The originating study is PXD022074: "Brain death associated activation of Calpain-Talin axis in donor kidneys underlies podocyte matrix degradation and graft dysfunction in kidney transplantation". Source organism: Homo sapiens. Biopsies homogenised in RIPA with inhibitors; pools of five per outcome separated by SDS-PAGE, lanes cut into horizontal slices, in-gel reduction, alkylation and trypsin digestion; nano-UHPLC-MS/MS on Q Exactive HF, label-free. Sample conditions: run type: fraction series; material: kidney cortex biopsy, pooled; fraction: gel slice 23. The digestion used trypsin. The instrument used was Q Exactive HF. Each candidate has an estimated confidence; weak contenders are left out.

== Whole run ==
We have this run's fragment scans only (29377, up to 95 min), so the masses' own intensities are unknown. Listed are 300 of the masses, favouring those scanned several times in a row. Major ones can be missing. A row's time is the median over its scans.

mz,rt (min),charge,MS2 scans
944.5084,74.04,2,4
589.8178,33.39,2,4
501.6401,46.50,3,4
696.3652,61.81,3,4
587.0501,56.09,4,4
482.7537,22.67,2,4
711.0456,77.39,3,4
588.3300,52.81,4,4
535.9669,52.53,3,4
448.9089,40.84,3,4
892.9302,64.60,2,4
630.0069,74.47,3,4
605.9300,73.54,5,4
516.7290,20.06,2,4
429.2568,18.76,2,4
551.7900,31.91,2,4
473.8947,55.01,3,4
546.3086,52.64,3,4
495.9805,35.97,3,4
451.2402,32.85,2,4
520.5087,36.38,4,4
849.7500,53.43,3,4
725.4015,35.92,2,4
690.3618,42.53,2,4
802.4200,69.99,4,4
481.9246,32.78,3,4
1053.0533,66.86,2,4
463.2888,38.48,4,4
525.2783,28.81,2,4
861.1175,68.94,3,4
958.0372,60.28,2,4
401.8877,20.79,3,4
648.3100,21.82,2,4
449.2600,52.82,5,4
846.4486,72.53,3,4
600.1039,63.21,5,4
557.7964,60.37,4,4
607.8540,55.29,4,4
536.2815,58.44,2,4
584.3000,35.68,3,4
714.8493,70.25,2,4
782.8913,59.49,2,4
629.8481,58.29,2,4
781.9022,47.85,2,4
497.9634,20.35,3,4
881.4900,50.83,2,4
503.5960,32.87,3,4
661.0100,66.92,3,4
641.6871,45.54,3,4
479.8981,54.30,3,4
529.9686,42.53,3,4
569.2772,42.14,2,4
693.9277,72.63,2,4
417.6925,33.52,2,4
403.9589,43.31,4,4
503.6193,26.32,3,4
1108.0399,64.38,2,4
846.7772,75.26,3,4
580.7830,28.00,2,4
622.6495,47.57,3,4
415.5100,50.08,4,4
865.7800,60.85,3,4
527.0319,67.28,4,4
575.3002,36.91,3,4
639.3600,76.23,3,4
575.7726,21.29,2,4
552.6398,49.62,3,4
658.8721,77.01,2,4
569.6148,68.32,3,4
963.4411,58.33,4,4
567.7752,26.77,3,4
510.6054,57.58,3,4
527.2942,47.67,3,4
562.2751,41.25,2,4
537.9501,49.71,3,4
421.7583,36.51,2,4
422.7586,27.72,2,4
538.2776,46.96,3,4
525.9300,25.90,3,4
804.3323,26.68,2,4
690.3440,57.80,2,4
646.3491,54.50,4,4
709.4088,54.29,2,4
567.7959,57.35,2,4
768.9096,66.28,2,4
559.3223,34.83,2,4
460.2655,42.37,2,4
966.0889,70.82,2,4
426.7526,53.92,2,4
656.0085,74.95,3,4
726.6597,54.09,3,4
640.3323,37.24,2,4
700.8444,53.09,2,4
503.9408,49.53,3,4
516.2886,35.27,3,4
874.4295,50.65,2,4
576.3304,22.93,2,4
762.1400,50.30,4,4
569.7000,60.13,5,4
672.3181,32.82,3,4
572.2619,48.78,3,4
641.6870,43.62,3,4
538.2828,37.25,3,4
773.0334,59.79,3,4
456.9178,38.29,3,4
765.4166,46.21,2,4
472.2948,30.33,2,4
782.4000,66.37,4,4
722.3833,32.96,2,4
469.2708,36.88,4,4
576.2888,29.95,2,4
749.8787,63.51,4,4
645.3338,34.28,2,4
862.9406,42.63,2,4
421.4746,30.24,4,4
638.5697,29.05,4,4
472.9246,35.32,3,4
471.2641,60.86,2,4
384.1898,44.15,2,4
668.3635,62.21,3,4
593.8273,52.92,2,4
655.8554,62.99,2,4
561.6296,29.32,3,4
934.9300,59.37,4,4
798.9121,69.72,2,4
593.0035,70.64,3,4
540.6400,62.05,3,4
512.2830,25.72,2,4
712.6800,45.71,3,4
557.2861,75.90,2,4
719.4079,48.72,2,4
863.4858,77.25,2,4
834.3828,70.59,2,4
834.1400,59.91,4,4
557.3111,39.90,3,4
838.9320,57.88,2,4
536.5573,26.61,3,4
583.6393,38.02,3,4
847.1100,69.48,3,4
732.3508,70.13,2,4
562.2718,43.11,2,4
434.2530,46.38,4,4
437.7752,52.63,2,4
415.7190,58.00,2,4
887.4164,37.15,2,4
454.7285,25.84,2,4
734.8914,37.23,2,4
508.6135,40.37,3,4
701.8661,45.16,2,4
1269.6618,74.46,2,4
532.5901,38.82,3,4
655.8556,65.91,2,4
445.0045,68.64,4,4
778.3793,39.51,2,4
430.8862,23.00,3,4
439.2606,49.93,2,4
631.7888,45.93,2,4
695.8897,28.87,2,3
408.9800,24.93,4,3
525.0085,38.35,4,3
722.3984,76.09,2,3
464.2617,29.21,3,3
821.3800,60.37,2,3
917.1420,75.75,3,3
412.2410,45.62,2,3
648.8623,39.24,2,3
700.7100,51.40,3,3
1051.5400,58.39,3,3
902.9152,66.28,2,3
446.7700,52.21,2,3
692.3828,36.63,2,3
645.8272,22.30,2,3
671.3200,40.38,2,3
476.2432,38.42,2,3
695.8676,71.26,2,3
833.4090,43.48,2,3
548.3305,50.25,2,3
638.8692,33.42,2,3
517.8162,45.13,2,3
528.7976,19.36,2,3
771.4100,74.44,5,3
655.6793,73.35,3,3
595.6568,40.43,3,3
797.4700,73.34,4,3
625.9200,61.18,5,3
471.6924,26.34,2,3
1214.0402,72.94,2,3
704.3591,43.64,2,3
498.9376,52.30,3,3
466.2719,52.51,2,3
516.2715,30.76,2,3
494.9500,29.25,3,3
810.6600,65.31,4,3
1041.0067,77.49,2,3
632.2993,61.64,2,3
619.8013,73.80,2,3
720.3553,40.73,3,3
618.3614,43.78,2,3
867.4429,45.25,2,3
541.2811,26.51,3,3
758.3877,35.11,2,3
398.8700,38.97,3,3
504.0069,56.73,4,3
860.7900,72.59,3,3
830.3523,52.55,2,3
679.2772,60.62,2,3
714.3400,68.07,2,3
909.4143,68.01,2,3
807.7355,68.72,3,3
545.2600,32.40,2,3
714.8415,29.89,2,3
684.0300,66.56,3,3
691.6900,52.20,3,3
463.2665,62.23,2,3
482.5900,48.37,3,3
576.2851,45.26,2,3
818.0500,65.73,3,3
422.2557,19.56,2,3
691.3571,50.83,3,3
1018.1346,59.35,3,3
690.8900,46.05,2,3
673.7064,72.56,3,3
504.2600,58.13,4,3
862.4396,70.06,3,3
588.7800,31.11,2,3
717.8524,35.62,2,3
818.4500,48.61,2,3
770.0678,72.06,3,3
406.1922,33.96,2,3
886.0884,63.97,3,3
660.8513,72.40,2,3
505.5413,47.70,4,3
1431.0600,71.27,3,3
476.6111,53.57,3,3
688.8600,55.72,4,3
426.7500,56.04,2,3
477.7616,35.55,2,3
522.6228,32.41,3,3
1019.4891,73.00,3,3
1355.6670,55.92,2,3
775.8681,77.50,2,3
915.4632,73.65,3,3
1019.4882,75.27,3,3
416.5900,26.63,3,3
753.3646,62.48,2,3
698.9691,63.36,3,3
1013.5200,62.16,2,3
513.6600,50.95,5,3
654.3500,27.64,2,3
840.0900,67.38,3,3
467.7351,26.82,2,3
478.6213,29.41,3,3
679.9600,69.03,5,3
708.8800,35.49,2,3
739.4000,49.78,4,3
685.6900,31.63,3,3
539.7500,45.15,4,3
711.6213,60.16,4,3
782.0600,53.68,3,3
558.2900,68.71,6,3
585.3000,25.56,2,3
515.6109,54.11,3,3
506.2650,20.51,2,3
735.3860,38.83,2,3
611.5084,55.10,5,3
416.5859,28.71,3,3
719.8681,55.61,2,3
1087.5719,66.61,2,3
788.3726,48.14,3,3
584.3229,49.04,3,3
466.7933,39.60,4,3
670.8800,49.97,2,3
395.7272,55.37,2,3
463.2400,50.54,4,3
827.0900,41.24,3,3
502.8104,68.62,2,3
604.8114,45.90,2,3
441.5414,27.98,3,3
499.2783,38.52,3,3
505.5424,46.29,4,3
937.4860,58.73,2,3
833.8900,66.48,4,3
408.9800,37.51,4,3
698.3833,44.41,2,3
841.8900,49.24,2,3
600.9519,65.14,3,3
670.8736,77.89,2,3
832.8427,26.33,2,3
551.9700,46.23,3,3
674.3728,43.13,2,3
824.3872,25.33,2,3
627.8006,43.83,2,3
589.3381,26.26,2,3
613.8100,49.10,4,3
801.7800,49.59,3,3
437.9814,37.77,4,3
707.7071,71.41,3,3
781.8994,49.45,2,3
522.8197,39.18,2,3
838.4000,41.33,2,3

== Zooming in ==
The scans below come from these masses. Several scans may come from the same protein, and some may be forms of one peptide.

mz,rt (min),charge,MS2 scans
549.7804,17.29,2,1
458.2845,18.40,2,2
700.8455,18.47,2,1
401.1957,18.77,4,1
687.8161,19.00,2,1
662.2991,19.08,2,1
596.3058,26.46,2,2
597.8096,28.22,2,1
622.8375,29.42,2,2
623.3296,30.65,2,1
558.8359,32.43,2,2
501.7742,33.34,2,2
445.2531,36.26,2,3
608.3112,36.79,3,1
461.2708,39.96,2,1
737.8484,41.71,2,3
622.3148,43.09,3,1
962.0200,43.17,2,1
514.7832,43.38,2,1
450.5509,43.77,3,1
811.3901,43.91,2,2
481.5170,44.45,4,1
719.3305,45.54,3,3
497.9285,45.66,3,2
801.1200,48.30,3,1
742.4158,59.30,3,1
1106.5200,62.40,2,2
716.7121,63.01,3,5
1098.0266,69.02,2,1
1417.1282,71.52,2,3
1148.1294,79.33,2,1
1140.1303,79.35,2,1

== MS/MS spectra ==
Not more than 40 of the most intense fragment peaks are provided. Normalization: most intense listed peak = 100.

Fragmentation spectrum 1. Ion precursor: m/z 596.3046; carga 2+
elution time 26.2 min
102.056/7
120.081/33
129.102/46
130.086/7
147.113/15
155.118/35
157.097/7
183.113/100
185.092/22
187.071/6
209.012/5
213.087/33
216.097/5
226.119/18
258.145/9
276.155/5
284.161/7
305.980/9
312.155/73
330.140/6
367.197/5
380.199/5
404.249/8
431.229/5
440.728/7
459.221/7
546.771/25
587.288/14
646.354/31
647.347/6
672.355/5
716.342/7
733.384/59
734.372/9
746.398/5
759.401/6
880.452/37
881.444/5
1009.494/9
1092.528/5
Peak labels: none
Match: unknown

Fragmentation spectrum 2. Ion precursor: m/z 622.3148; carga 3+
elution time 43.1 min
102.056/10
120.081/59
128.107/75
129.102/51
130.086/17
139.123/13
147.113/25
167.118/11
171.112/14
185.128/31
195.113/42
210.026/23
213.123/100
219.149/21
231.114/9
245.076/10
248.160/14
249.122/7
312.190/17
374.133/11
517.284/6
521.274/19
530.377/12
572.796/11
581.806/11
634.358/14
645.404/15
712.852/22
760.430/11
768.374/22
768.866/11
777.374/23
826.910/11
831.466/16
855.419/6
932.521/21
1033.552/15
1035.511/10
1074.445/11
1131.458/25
Peak labels:
y(1) +K	147.11
y(4) +RKV	530.38
y(5) +D	645.40
y(6) +D	760.43
y(7) +A	831.47
y(8) +T	932.52
y(9) +T	1033.55
y(9)^2	517.28
y(10)^2 +E	581.81
y(12)^2 +FD	712.85
y(13)^2 +E	777.37
y(14)^2 +V	826.91
y(15)^2 +G	855.42
b(2) +(ac)-LG	213.12
b(3) +V	312.19
y(1)-H2O	129.10
y(1)-NH3	130.09
y(10)-H2O^2	572.80
y(13)-H2O^2	768.37
y(13)-NH3^2	768.87
b(2)-H2O	195.11
a(1)	128.11
a(2)	185.13
internal DE	245.08
immonium E	102.06
immonium F	120.08
Match: (ac)-LGVEFDETTADDRKVK (probable, 90%)

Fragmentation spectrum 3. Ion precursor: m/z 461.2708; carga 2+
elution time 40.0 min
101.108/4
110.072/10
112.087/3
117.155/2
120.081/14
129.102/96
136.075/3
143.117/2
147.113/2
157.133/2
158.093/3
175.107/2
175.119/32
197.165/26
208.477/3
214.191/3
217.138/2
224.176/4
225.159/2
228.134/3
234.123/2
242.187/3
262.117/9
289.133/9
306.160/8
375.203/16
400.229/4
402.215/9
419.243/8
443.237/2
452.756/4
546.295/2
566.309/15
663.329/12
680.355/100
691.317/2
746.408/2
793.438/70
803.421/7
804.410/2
Peak labels:
y(1) +R	175.12
y(2) +M	306.16
y(3) +L	419.24
y(4) +F	566.31
y(5) +N	680.36
y(6) +I	793.44
b(2) +KI	242.19
y(1)-NH3	158.09
y(2)-NH3	289.13
y(3)-NH3	402.22
y(5)-NH3	663.33
b(2)-H2O	224.18
b(2)-NH3	225.16
a(1)	101.11
a(2)	214.19
parent-NH3^2	452.76
internal IN	228.13
internal NF-CO	234.12
internal NF	262.12
internal INF	375.20
immonium R-NH3	112.09
immonium F	120.08
Match: KINFLMR (confident, 99%)

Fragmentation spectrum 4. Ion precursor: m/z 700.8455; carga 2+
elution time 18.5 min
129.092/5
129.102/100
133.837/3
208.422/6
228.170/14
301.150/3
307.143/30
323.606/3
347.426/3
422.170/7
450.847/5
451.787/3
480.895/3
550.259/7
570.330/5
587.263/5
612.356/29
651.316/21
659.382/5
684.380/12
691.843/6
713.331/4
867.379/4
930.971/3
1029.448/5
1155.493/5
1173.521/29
Peak labels:
y(2) +C(cam)K	307.14
y(3) +D	422.17
y(4) +K	550.26
y(5) +Y	713.33
y(10)	1173.52
y(10)^2	587.26
y(11)^2 +K	651.32
b(2) +VK	228.17
y(1)-H2O	129.10
parent-H2O^2	691.84
Match: VKGSNTTYKDC(cam)K (confident, 99%)

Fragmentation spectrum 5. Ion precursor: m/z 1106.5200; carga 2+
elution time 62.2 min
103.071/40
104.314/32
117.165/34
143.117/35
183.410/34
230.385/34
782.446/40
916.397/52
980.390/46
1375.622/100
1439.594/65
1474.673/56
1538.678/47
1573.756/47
Peak labels:
y(8)	980.39
y(13)	1439.59
y(14) +V	1538.68
y(8)-CH4SO	916.40
y(13)-CH4SO	1375.62
y(14)-CH4SO	1474.67
y(15)-CH4SO	1573.76
a(2)	143.12
Match: VAAQGFVVGAMTVGM(ox)GYSMYR at M+1 (unlikely, 30%); VAAQGFVVGAMTVGMGYSM(ox)YR at M+1 (unlikely, 25%); VAAQ(deam)GFVVGAMTVGM(ox)GYSMYR (unlikely, 5%); something unlisted (possible, 40%)

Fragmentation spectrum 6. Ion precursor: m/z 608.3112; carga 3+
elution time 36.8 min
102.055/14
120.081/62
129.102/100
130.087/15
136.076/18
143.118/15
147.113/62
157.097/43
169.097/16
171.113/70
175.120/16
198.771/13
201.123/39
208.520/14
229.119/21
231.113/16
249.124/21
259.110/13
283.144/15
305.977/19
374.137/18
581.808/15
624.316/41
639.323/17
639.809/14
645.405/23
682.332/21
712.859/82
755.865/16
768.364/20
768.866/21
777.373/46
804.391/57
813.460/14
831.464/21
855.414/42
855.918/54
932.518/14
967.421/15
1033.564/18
Against scan 2, the neutral mass is about 42.01 Da lighter. Shared peaks include scan 2's y(5), y(7), y(8), y(9), y(10)^2, y(12)^2, y(13)^2 and y(15)^2. Moved by the same mass: that scan's b(2) to 171.11.
Peak labels:
y(1) +K	147.11
y(5)	645.41
y(7) +AD	831.46
y(8) +T	932.52
y(9) +T	1033.56
y(10)^2 +E	581.81
y(11)^2 +D	639.32
y(12)^2 +F	712.86
y(13)^2 +E	777.37
y(15)^2 +GV	855.41
b(2) +LG	171.11
y(1)-H2O	129.10
y(1)-NH3	130.09
y(7)-H2O	813.46
y(13)-H2O^2	768.36
y(13)-NH3^2	768.87
a(2)	143.12
internal GV	157.10
internal VE-CO	201.12
internal VE	229.12
immonium E	102.06
immonium F	120.08
y(15)^2 isotope	855.92
Match: LGVEFDETTADDRKVK (confident, 99%)

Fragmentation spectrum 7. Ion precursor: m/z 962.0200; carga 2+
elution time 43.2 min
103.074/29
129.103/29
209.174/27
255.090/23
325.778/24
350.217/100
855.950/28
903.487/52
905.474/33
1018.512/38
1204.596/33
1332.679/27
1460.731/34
Peak labels:
y(8)	903.49
y(9) +D	1018.51
y(10) +W	1204.60
y(11) +K	1332.68
y(12) +Q	1460.73
y(14)^2 +HL	855.95
y(15)^2 +V	905.47
b(3) +LVH	350.22
Match: LVHLQKWDGQETTLVR (probable, 90%)

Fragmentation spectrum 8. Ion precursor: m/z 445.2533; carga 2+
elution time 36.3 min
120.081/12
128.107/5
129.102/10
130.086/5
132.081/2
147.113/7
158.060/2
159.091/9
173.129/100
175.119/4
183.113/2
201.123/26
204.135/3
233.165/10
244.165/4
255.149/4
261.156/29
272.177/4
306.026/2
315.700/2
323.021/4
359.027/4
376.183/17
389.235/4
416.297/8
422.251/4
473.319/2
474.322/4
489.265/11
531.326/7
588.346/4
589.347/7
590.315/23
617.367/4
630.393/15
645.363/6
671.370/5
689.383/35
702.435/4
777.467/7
Peak labels:
y(1) +K	147.11
y(2) +G	204.14
y(3) +G	261.16
y(4) +D	376.18
y(5) +L	489.27
y(6) +T	590.32
y(7) +V	689.38
b(2) +SI	201.12
y(1)-H2O	129.10
y(1)-NH3	130.09
y(7)-H2O	671.37
b(2)-H2O	183.11
a(2)	173.13
Match: SIVTLDGGK (confident, 99%)

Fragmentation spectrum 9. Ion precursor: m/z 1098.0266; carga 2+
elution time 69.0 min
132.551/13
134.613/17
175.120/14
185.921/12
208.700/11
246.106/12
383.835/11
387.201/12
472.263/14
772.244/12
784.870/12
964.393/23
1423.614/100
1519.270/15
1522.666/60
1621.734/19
Peak labels:
y(1) +R	175.12
y(8)	964.39
y(13)	1423.61
y(14) +V	1522.67
y(15) +V	1621.73
Match: VAAQGFVVGAMTVGMGYSMYR (probable, 90%)

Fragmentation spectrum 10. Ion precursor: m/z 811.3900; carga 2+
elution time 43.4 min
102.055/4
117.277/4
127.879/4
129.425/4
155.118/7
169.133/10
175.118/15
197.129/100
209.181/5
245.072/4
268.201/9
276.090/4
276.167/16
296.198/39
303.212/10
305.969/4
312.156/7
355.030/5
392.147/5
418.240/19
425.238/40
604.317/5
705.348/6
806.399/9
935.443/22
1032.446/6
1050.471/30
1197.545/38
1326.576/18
Peak labels:
y(2) +RK	303.21
y(3) +D	418.24
y(6) +TAD	705.35
y(7) +T	806.40
y(8) +E	935.44
y(9) +D	1050.47
y(10) +F	1197.55
y(11) +E	1326.58
b(2) +(+26)-LG	197.13
b(3) +V	296.20
b(4) +E	425.24
y(9)-H2O	1032.45
a(2)	169.13
a(3)	268.20
internal EFD	392.15
immonium E	102.06
Match: (+26)-LGVEFDETTADDRK (probable, 90%)

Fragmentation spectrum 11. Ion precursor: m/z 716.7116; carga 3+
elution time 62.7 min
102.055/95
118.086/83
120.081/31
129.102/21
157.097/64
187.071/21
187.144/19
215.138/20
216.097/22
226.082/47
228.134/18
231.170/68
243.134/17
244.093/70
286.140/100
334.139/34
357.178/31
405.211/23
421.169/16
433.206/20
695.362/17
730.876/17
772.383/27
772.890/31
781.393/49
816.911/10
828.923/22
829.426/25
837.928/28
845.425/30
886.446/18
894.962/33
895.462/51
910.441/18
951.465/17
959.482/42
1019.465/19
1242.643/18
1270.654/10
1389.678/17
Peak labels:
y(1) +V	118.09
y(2) +L	231.17
b(2) +VG	157.10
b(3) +E	286.14
b(4) +F	433.21
b(10)	1019.47
b(13) +KLE	1389.68
b(13)^2	695.36
b(14)^2 +A	730.88
b(15)^2 +T	781.39
b(16)^2 +I	837.93
b(17)^2 +N	894.96
b(18)^2 +E	959.48
b(12)-H2O	1242.64
b(15)-H2O^2	772.38
b(15)-NH3^2	772.89
b(16)-H2O^2	828.92
b(16)-NH3^2	829.43
b(17)-NH3^2	886.45
a(2)	129.10
a(4)	405.21
internal GE	187.07
internal TI-CO	187.14
internal TI	215.14
internal SGA	216.10
internal NE-H2O	226.08
internal IN	228.13
internal LE	243.13
internal NE	244.09
internal GEF	334.14
internal INE	357.18
internal GEFS	421.17
immonium E	102.06
immonium F	120.08
b(17)^2 isotope	895.46
Match: VGEFSGANKEKLEATINELV (confident, 99%)

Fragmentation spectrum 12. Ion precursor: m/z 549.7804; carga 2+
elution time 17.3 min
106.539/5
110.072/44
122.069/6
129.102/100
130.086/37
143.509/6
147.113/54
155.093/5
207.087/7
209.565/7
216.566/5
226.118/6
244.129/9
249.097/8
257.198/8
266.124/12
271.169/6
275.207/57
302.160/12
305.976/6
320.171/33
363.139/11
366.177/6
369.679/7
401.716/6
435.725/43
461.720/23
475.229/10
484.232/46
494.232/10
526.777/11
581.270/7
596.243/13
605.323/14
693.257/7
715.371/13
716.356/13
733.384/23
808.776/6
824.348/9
Peak labels:
y(1) +K	147.11
y(2) +K	275.21
y(5) +SQD	605.32
y(6) +Q	733.38
y(7)^2 +H	435.73
b(3) +(fo)-ISH	366.18
b(4) +Q	494.23
b(5) +S	581.27
b(7) +QD	824.35
y(1)-H2O	129.10
y(1)-NH3	130.09
y(2)-H2O	257.20
y(6)-H2O	715.37
y(6)-NH3	716.36
internal DK	244.13
internal HQ	266.12
immonium H	110.07
Match: (fo)-ISHQSQDKK (possible, 50%); IS(fo)HQSQDKK (possible, 40%)

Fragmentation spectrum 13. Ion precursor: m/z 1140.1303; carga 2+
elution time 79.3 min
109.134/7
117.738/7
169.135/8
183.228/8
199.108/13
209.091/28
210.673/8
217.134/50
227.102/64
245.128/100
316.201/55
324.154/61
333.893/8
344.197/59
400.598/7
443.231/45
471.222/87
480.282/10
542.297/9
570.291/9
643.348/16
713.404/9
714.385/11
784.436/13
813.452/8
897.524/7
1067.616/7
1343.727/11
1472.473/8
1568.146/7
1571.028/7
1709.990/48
Peak labels:
y(4)	480.28
y(5) +Y	643.35
y(6) +A	714.39
y(7) +V	813.45
y(13)	1343.73
y(17)	1709.99
b(2) +(+26)-EA	227.10
b(3) +P	324.15
b(4) +F	471.22
b(5) +V	570.29
b(2)-H2O	209.09
a(2)	199.11
a(4)	443.23
a(5)	542.30
internal PF-CO	217.13
internal PF	245.13
internal PFV	344.20
Match: (+26)-EAPFVPVGIAGFAAIVAYGLYK (possible, 40%); something unlisted (possible, 60%)

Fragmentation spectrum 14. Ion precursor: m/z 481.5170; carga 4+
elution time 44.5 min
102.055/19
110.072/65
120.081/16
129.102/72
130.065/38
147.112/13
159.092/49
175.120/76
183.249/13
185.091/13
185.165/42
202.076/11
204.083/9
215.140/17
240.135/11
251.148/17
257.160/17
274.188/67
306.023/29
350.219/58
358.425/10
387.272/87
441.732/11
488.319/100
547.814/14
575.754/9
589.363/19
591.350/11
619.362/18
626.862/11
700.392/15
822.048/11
Peak labels:
y(1) +R	175.12
y(2) +V	274.19
y(3) +L	387.27
y(4) +T	488.32
y(5) +T	589.36
b(3) +LVH	350.22
y(2)-NH3	257.16
y(6)-H2O	700.39
a(2)	185.17
internal TL	215.14
internal HL	251.15
immonium E	102.06
immonium H	110.07
immonium W	159.09
Match: LVHLQKWDGQETTLVR (probable, 90%)

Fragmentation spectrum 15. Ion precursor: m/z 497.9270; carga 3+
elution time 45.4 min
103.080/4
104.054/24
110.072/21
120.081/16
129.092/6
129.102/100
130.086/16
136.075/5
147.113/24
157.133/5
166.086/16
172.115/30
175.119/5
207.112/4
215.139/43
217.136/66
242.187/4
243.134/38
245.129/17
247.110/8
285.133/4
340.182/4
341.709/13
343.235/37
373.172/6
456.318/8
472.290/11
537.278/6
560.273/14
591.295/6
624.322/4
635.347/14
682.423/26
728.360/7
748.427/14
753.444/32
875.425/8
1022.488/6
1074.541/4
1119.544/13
Peak labels:
y(1) +K	147.11
y(5)	591.30
y(6) +H	728.36
y(7) +F	875.43
y(8) +F	1022.49
y(9) +P	1119.54
y(9)^2	560.27
y(10)^2 +K	624.32
b(2) +MI	245.13
y(1)-H2O	129.10
y(1)-NH3	130.09
y(3)-H2O	373.17
a(2)	217.14
immonium M	104.05
immonium H	110.07
immonium F	120.08
Match: MIKPFFHSLS(fo)EK (likely, 70%); MIKPFFHS(fo)LSEK (unlikely, 20%)

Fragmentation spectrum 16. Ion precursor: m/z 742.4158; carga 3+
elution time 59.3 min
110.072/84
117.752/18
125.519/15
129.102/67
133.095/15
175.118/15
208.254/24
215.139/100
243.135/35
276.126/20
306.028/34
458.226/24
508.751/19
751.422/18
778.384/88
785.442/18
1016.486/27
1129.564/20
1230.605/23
Peak labels:
y(1) +R	175.12
y(7)	778.38
y(8)^2 +H	458.23
y(9) +T	1016.49
y(9)^2	508.75
y(10) +L	1129.56
y(11) +T	1230.61
y(14)^2 +LIL	785.44
b(2) +EL	243.14
b(7)-H2O	751.42
a(2)	215.14
immonium H	110.07
Match: ELIDGKLILTLTHGTAVC(pam)TR (unlikely, 35%); something unlisted (likely, 65%)

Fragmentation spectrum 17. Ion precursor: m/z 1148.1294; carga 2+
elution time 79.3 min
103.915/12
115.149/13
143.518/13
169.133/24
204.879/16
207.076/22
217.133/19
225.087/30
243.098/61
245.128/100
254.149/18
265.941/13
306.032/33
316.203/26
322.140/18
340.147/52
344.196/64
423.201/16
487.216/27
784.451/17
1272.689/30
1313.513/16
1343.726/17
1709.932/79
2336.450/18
Peak labels:
y(12)	1272.69
y(13) +A	1343.73
b(2) +(ac)-EA	243.10
b(3) +P	340.15
b(4) +F	487.22
b(2)-H2O	225.09
b(3)-H2O	322.14
internal PF-CO	217.13
internal PF	245.13
internal PVG	254.15
internal PFV	344.20
Match: (ac)-EAPFVPVGIAGFAAIVAYGLYK (possible, 40%); something unlisted (possible, 60%)

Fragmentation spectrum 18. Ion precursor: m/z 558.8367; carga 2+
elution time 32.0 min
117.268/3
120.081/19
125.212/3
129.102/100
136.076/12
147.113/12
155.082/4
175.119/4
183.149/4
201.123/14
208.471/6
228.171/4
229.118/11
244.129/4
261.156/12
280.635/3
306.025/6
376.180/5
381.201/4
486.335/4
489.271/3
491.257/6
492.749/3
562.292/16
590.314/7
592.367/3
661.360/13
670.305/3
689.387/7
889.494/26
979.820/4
Relative to scan 8, this peptide measures about 227.17 Da heavier. The peaks in common include scan 8's y(1), y(3), y(4), y(5), y(6) and y(7).
Peak labels:
y(1) +K	147.11
y(3) +GG	261.16
y(4) +D	376.18
y(5) +L	489.27
y(6) +T	590.31
y(7) +V	689.39
y(9) +SI	889.49
b(2) +VK	228.17
y(1)-H2O	129.10
y(3)-NH3	244.13
Match: VKSIVTLDGGK (confident, 99%)

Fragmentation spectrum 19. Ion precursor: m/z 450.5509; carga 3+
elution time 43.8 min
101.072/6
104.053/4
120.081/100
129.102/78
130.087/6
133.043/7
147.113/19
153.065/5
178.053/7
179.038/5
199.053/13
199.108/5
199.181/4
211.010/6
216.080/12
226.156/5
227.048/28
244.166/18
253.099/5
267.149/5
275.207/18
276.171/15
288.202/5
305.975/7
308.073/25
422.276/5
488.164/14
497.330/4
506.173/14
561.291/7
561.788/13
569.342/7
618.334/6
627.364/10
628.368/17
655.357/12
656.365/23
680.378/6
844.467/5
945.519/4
Peak labels:
y(1) +K	147.11
y(2) +K	275.21
y(3) +F	422.28
y(4) +F	569.34
y(6) +FQ	844.47
y(7) +T	945.52
b(2) +C(cam)M(ox)	308.07
b(4) +PT	506.17
y(1)-H2O	129.10
y(1)-NH3	130.09
y(5)-NH3	680.38
b(4)-H2O	488.16
a(1)	133.04
internal PT	199.11
internal FK	276.17
immonium Q	101.07
immonium M	104.05
immonium F	120.08
Match: C(cam)M(ox)PTFQFFKK (confident, 99%)

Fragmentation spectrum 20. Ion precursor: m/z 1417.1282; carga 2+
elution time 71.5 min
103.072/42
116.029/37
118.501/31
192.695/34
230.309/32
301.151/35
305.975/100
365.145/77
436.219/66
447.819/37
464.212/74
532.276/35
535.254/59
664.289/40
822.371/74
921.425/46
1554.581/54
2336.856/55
Peak labels:
y(4)	535.25
y(5) +E	664.29
y(7) +AS	822.37
y(8) +V	921.43
y(13)	1554.58
b(3) +YSN	365.15
b(4) +V	464.21
a(4)	436.22
internal SNV	301.15
Match: YSNVIFLEVDVDDC(cam)QDVASEC(cam)EVK (probable, 90%)

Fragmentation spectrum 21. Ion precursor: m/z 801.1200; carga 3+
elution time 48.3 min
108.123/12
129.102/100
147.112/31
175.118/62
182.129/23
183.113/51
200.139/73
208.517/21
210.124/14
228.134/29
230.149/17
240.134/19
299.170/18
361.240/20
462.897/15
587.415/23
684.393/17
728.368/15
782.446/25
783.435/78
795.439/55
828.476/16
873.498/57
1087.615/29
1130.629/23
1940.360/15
Peak labels:
y(1) +K	147.11
y(3) +TL	361.24
y(5) +IL	587.42
y(8) +NGD	873.50
y(10) +EK	1130.63
y(15)^2	828.48
y(20)^2	1087.62
b(2) +QV	228.13
b(3) +A	299.17
y(1)-H2O	129.10
b(2)-H2O	210.12
b(7)-H2O	728.37
a(2)	200.14
parent-NH3^3	795.44
internal TK	230.15
Match: QVASMTKPTTIIEKNGDILTLK (probable, 90%)

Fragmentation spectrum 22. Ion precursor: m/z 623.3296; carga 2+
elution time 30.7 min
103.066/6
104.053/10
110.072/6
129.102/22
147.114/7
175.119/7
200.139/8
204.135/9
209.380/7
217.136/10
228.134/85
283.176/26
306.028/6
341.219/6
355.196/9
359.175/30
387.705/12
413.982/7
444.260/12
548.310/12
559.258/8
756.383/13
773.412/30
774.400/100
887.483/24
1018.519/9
Peak labels:
y(1) +K	147.11
y(2) +G	204.14
y(5) +KSQ(deam)	548.31
y(7) +PE	774.40
y(7)^2	387.71
y(8) +L	887.48
y(9) +M	1018.52
b(3) +GGI	228.13
b(4) +M	359.18
y(1)-H2O	129.10
y(7)-H2O	756.38
a(3)	200.14
internal PEK	355.20
immonium M	104.05
Match: GGIMLPEKSQ(deam)GK (probable, 95%)

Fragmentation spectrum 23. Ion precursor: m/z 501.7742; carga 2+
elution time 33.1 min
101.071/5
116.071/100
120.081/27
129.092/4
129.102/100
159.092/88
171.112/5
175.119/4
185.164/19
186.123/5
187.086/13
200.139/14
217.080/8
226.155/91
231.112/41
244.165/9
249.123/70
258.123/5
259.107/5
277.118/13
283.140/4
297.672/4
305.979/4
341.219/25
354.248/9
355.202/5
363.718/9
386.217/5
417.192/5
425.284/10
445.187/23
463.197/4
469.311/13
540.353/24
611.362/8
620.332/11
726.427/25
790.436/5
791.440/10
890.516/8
Peak labels:
y(1) +P	116.07
y(2) +K	244.17
y(3) +P	341.22
y(4) +K	469.31
y(5) +A	540.35
y(6) +W	726.43
y(6)^2	363.72
b(2) +EF	277.12
b(3) +W	463.20
y(2)-H2O	226.16
y(6)-NH3^2	355.20
b(2)-H2O	259.11
b(3)-H2O	445.19
a(2)	249.12
internal AK	200.14
internal WA	258.12
internal KPK	354.25
internal WAK	386.22
internal AKPK	425.28
immonium F	120.08
immonium W	159.09
Match: EFWAKPKP (confident, 99%)

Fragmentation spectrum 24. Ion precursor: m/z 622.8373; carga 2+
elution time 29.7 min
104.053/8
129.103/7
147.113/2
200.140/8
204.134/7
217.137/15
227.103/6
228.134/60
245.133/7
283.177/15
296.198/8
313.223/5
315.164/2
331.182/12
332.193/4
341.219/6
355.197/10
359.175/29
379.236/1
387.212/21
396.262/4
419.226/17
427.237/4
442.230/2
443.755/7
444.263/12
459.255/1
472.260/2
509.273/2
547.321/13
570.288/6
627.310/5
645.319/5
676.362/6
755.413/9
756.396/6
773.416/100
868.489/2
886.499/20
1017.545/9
Against scan 22, the neutral mass is about 0.98 Da lighter. Recurring here: scan 22's b(3), b(4), y(1) and y(2). Shifted by that mass, divided by the ion's charge: scan 22's y(5) to 547.32, y(7) to 773.42, y(7)^2 to 387.21, y(8) to 886.50, y(9) to 1017.55.
Peak labels:
y(1) +K	147.11
y(2) +G	204.13
y(3) +Q	332.19
y(4) +S	419.23
y(5) +K	547.32
y(6) +E	676.36
y(7) +P	773.42
y(7)^2	387.21
y(8) +L	886.50
y(8)^2	443.76
y(9) +M	1017.55
y(9)^2	509.27
b(3) +GGI	228.13
b(4) +M	359.18
b(5) +L	472.26
y(1)-H2O	129.10
y(3)-NH3	315.16
y(7)-NH3	756.40
y(8)-H2O	868.49
a(3)	200.14
a(4)	331.18
a(5)	444.26
internal IM-CO	217.14
internal PE	227.10
internal IM	245.13
internal PEK	355.20
internal PEKS	442.23
internal PEKSQ	570.29
internal PEKSQG	627.31
immonium M	104.05
Match: GGIMLPEKSQGK (confident, 99%)

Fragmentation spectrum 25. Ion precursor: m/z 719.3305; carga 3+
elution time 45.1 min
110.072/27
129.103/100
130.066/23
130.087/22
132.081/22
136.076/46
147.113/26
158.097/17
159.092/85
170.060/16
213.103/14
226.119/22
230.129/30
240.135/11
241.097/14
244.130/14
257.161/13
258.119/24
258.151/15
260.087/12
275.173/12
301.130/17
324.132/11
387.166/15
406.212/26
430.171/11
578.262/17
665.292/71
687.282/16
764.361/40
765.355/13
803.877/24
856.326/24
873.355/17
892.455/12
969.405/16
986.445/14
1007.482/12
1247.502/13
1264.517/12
Peak labels:
y(1) +K	147.11
y(2) +Q	275.17
y(3) +M	406.21
y(5) +GD	578.26
y(6) +S	665.29
y(7) +V	764.36
y(8) +K	892.46
y(9) +D	1007.48
y(14)^2	803.88
b(2) +WA	258.12
b(3) +E	387.17
b(5) +YH	687.28
b(7) +AD	873.36
b(8) +I	986.45
b(10) +YD	1264.52
y(1)-H2O	129.10
y(1)-NH3	130.09
y(2)-H2O	257.16
a(2)	230.13
internal DK	244.13
internal SGD	260.09
internal YH	301.13
internal HAD	324.13
internal EYH	430.17
immonium H	110.07
immonium Y	136.08
immonium W	159.09
Match: WAEYHADIYDKVSGDMQK (confident, 99%)

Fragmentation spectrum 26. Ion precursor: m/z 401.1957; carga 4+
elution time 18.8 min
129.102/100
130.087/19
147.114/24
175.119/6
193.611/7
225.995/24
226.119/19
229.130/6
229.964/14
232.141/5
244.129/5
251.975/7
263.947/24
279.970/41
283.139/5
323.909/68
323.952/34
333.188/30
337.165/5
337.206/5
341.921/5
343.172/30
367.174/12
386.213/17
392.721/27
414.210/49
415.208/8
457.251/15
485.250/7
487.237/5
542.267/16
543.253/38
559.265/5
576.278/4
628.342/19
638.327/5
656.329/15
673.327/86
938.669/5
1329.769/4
Peak labels:
y(1) +R	175.12
y(2) +G	232.14
y(3) +T	333.19
y(6) +GAD	576.28
y(7) +P	673.33
y(7)^2	337.17
y(10)^2 +GDK	487.24
y(12)^2 +GS	559.27
b(3) +ARD	343.17
b(4) +A	414.21
b(5) +A	485.25
b(6) +G	542.27
a(4)	386.21
a(5)	457.25
internal PGA	226.12
Match: ARDAAGSGDKPGADTGR (confident, 99%)

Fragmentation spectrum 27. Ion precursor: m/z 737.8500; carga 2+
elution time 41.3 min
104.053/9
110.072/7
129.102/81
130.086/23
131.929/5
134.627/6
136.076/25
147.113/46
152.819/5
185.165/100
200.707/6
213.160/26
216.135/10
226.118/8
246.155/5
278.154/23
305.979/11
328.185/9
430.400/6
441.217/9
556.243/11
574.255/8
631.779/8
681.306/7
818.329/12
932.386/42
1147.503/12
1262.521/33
Peak labels:
y(1) +K	147.11
y(2) +M	278.15
y(3) +Y	441.22
y(4) +D	556.24
y(6) +FD	818.33
y(7) +N	932.39
y(9) +SK	1147.50
y(9)^2	574.26
y(10) +D	1262.52
y(10)^2	631.78
y(11)^2 +V	681.31
b(2) +LV	213.16
b(3) +D	328.19
y(1)-H2O	129.10
y(1)-NH3	130.09
a(2)	185.17
internal SK	216.14
immonium M	104.05
immonium Y	136.08
Match: LVDSKNFDDYMK (confident, 99%)

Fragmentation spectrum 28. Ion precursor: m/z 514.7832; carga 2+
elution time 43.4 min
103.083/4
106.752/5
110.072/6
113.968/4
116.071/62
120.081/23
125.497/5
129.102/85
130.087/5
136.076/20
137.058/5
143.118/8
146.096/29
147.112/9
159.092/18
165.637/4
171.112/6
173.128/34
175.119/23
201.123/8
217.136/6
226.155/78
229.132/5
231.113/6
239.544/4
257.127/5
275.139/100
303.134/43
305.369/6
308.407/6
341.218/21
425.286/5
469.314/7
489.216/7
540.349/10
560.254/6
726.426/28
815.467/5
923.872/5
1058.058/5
Compared with scan 23, the neutral mass is about 26.02 Da heavier. Shared peaks include scan 23's y(1), y(3), y(4), y(5) and y(6). Shifted by that mass: scan 23's b(2) to 303.13, b(3) to 489.22.
Peak labels:
y(1) +P	116.07
y(3) +PK	341.22
y(4) +K	469.31
y(5) +A	540.35
y(6) +W	726.43
b(2) +(+26)-EF	303.13
b(3) +W	489.22
b(4) +A	560.25
y(2)-H2O	226.16
a(2)	275.14
internal AKPK	425.29
immonium F	120.08
immonium W	159.09
Match: (+26)-EFWAKPKP (probable, 90%)

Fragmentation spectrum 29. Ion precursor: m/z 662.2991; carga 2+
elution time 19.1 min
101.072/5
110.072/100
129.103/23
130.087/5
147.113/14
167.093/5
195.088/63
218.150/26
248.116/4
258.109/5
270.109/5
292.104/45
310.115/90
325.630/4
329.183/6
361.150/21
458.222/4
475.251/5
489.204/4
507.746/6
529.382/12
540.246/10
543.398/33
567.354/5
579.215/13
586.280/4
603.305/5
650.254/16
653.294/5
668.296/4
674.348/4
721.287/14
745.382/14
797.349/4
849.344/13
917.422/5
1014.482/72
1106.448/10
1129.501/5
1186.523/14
Peak labels:
y(1) +K	147.11
y(2) +A	218.15
y(4) +QE	475.25
y(5) +Q	603.31
y(6) +A	674.35
y(7) +A	745.38
y(9) +GD	917.42
y(10) +P	1014.48
y(10)^2	507.75
y(11) +D	1129.50
y(12) +G	1186.52
b(2) +HG	195.09
b(3) +D	310.12
b(6) +PGD	579.22
b(7) +A	650.25
b(7)^2	325.63
b(8) +A	721.29
b(8)^2	361.15
b(9) +Q	849.34
b(10)^2 +Q	489.20
b(11) +E	1106.45
y(1)-H2O	129.10
y(1)-NH3	130.09
y(3)-H2O	329.18
y(4)-NH3	458.22
y(5)-NH3	586.28
b(3)-H2O	292.10
a(2)	167.09
parent-H2O^2	653.29
internal QE	258.11
internal GDP	270.11
immonium Q	101.07
immonium H	110.07
Match: HGDPGDAAQQEAK (confident, 99%)

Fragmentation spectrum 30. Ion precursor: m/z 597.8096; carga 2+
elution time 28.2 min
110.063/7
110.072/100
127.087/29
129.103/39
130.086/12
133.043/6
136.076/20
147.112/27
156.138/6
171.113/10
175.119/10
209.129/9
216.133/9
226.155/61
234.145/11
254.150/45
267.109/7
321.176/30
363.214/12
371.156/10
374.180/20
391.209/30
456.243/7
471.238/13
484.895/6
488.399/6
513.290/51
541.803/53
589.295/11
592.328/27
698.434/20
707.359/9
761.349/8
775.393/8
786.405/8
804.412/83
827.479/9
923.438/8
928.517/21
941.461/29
Peak labels:
y(1) +K	147.11
y(2) +S	234.15
y(3) +S	321.18
y(6) +TGI	592.33
y(7) +D	707.36
y(8) +P	804.41
y(9) +H	941.46
y(9)^2	471.24
b(2) +(+26)-QV	254.15
b(3) +H	391.21
b(7)	761.35
y(1)-H2O	129.10
y(1)-NH3	130.09
y(2)-H2O	216.13
y(8)-H2O	786.41
b(3)-NH3	374.18
a(1)	127.09
a(2)	226.16
a(3)	363.21
parent-NH3^2	589.30
internal GI	171.11
internal PDTG	371.16
immonium H	110.07
Match: (+26)-QVHPDTGISSK (probable, 85%); something unlisted (unlikely, 15%)

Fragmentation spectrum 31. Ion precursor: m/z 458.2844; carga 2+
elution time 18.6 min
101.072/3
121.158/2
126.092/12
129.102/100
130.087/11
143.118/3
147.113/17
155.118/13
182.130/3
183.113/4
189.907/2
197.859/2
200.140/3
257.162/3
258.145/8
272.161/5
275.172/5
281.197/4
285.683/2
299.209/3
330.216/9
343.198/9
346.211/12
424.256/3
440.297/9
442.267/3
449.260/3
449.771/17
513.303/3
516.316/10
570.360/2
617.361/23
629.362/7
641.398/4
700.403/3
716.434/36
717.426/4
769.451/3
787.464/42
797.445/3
Peak labels:
y(1) +K	147.11
y(2) +Q	275.17
y(3) +A	346.21
y(4) +K(ac)	516.32
y(5) +T	617.36
y(6) +V	716.43
y(7) +A	787.46
b(2) +KA	200.14
b(3) +V	299.21
b(5) +TK(ac)	570.36
b(5)^2	285.68
b(6) +A	641.40
b(7) +Q	769.45
y(1)-H2O	129.10
y(1)-NH3	130.09
y(2)-H2O	257.16
y(2)-NH3	258.15
b(2)-H2O	182.13
b(2)-NH3	183.11
b(3)-H2O	281.20
parent-NH3^2	449.77
internal TK(ac)	272.16
internal TK(ac)A	343.20
internal AVTK(ac)	442.27
immonium Q	101.07
immonium K(ac)-NH3	126.09
immonium K(ac)	143.12
Match: KAVTK(ac)AQK (probable, 85%); something unlisted (unlikely, 15%)

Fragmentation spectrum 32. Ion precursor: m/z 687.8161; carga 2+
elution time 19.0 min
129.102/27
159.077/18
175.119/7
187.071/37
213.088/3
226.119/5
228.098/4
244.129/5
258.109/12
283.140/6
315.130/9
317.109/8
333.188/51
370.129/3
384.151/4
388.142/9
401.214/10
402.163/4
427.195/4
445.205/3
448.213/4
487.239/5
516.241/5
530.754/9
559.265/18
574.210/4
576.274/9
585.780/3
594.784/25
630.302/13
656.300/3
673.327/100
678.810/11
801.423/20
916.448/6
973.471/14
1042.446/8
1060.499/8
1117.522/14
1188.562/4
Relative to scan 26, this peptide measures about 227.14 Da lighter. Recurring here: scan 26's y(1), y(3), y(6), y(7), y(10)^2 and y(12)^2. Shifted by that mass: scan 26's b(4) to 187.07 (b(2) here), b(5) to 258.11 (b(3) here), b(6) to 315.13 (b(4) here).
Peak labels:
y(1) +R	175.12
y(3) +TG	333.19
y(4) +D	448.21
y(6) +GA	576.27
y(7) +P	673.33
y(8) +K	801.42
y(8)^2	401.21
y(9) +D	916.45
y(10) +G	973.47
y(10)^2	487.24
y(11) +S	1060.50
y(11)^2	530.75
y(12) +G	1117.52
y(12)^2	559.27
y(13) +A	1188.56
y(13)^2	594.78
y(14)^2 +A	630.30
b(2) +DA	187.07
b(3) +A	258.11
b(4) +G	315.13
b(5) +S	402.16
b(7) +GD	574.21
b(12)	1042.45
y(7)-NH3	656.30
y(13)-H2O^2	585.78
b(5)-H2O	384.15
a(2)	159.08
parent-H2O^2	678.81
internal PGA	226.12
internal DK	244.13
internal GSGD	317.11
Match: DAAGSGDKPGADTGR (confident, 99%)

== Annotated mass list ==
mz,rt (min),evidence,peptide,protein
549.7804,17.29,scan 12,(fo)-ISHQSQDKK (site uncertain),PHPT1
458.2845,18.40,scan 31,KAVTK(ac)AQK,H2BC5 (or a close relative)
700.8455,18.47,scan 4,VKGSNTTYKDC(cam)K,AAMDC
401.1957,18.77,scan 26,ARDAAGSGDKPGADTGR,MRPL53
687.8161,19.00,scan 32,DAAGSGDKPGADTGR,MRPL53
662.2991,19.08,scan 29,HGDPGDAAQQEAK,PDCD5
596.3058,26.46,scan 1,no label,-
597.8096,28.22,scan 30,(+26)-QVHPDTGISSK,H2BC5 (or a close relative)
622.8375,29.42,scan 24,GGIMLPEKSQGK,HSPE1
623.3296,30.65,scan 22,GGIMLPEKSQ(deam)GK,HSPE1
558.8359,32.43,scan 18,VKSIVTLDGGK,FABP3
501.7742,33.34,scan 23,EFWAKPKP,HIGD1A
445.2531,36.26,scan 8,SIVTLDGGK,FABP3
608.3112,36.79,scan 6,LGVEFDETTADDRKVK,FABP3
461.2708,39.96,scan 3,KINFLMR,MRPS21
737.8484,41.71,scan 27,LVDSKNFDDYMK,FABP3
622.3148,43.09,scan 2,(ac)-LGVEFDETTADDRKVK,FABP3
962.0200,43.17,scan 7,LVHLQKWDGQETTLVR,FABP3
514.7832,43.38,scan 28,(+26)-EFWAKPKP,HIGD1A
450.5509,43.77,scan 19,C(cam)M(ox)PTFQFFKK,TXN
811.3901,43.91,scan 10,(+26)-LGVEFDETTADDRK,FABP3
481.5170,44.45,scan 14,LVHLQKWDGQETTLVR,FABP3
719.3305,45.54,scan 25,WAEYHADIYDKVSGDMQK,PHPT1
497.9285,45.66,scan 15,MIKPFFHSLS(fo)EK (site uncertain),TXN
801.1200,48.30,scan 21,QVASMTKPTTIIEKNGDILTLK,FABP3
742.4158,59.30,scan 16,ELIDGKLILTLTHGTAVC(pam)TR (only a guess),"FABP3, if the peptide is right"
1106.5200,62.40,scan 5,VAAQGFVVGAMTVGM(ox)GYSMYR at M+1 (only a guess),"HIGD1A, if the peptide is right"
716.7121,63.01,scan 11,VGEFSGANKEKLEATINELV,TXN
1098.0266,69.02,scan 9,VAAQGFVVGAMTVGMGYSMYR,HIGD1A
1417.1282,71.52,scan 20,YSNVIFLEVDVDDC(cam)QDVASEC(cam)EVK,TXN
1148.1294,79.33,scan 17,(ac)-EAPFVPVGIAGFAAIVAYGLYK (only a guess),"HIGD1A, if the peptide is right"
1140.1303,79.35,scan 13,(+26)-EAPFVPVGIAGFAAIVAYGLYK (only a guess),"HIGD1A, if the peptide is right"

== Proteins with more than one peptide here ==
- Scans 2, 6, 7, 8, 10, 14, 18, 21 and 27: 7 peptides of Fatty acid-binding protein, heart (FABP3, P05413). These scans cover residues 11-22, 32-53 and 67-107 of its 133 residues. Scan 16 may belong here too.
- Scans 9, 23 and 28: 2 peptides of HIG1 domain family member 1A, mitochondrial (HIGD1A, Q9Y241). These scans cover residues 65-93 of its 93 residues. Scans 5, 13 and 17 may belong here too.
- Scans 11, 15, 19 and 20: 4 peptides of Thioredoxin (TXN, P10599). These scans cover residues 37-82 and 86-105 of its 105 residues.
- Scans 12 and 25: 2 peptides of 14 kDa phosphohistidine phosphatase (PHPT1, Q9NRX4). These scans cover residues 49-66 and 79-87 of its 125 residues.
- Scans 26 and 32: 2 peptides of Large ribosomal subunit protein mL53 (MRPL53, Q96EL3). These scans cover residues 96-112 of its 112 residues.
- Scans 30 and 31: 2 peptides of Histone H2B type 1-D (H2BC5, P58876). These scans cover residues 17-24 and 48-58 of its 126 residues. Each could also come from a close relative.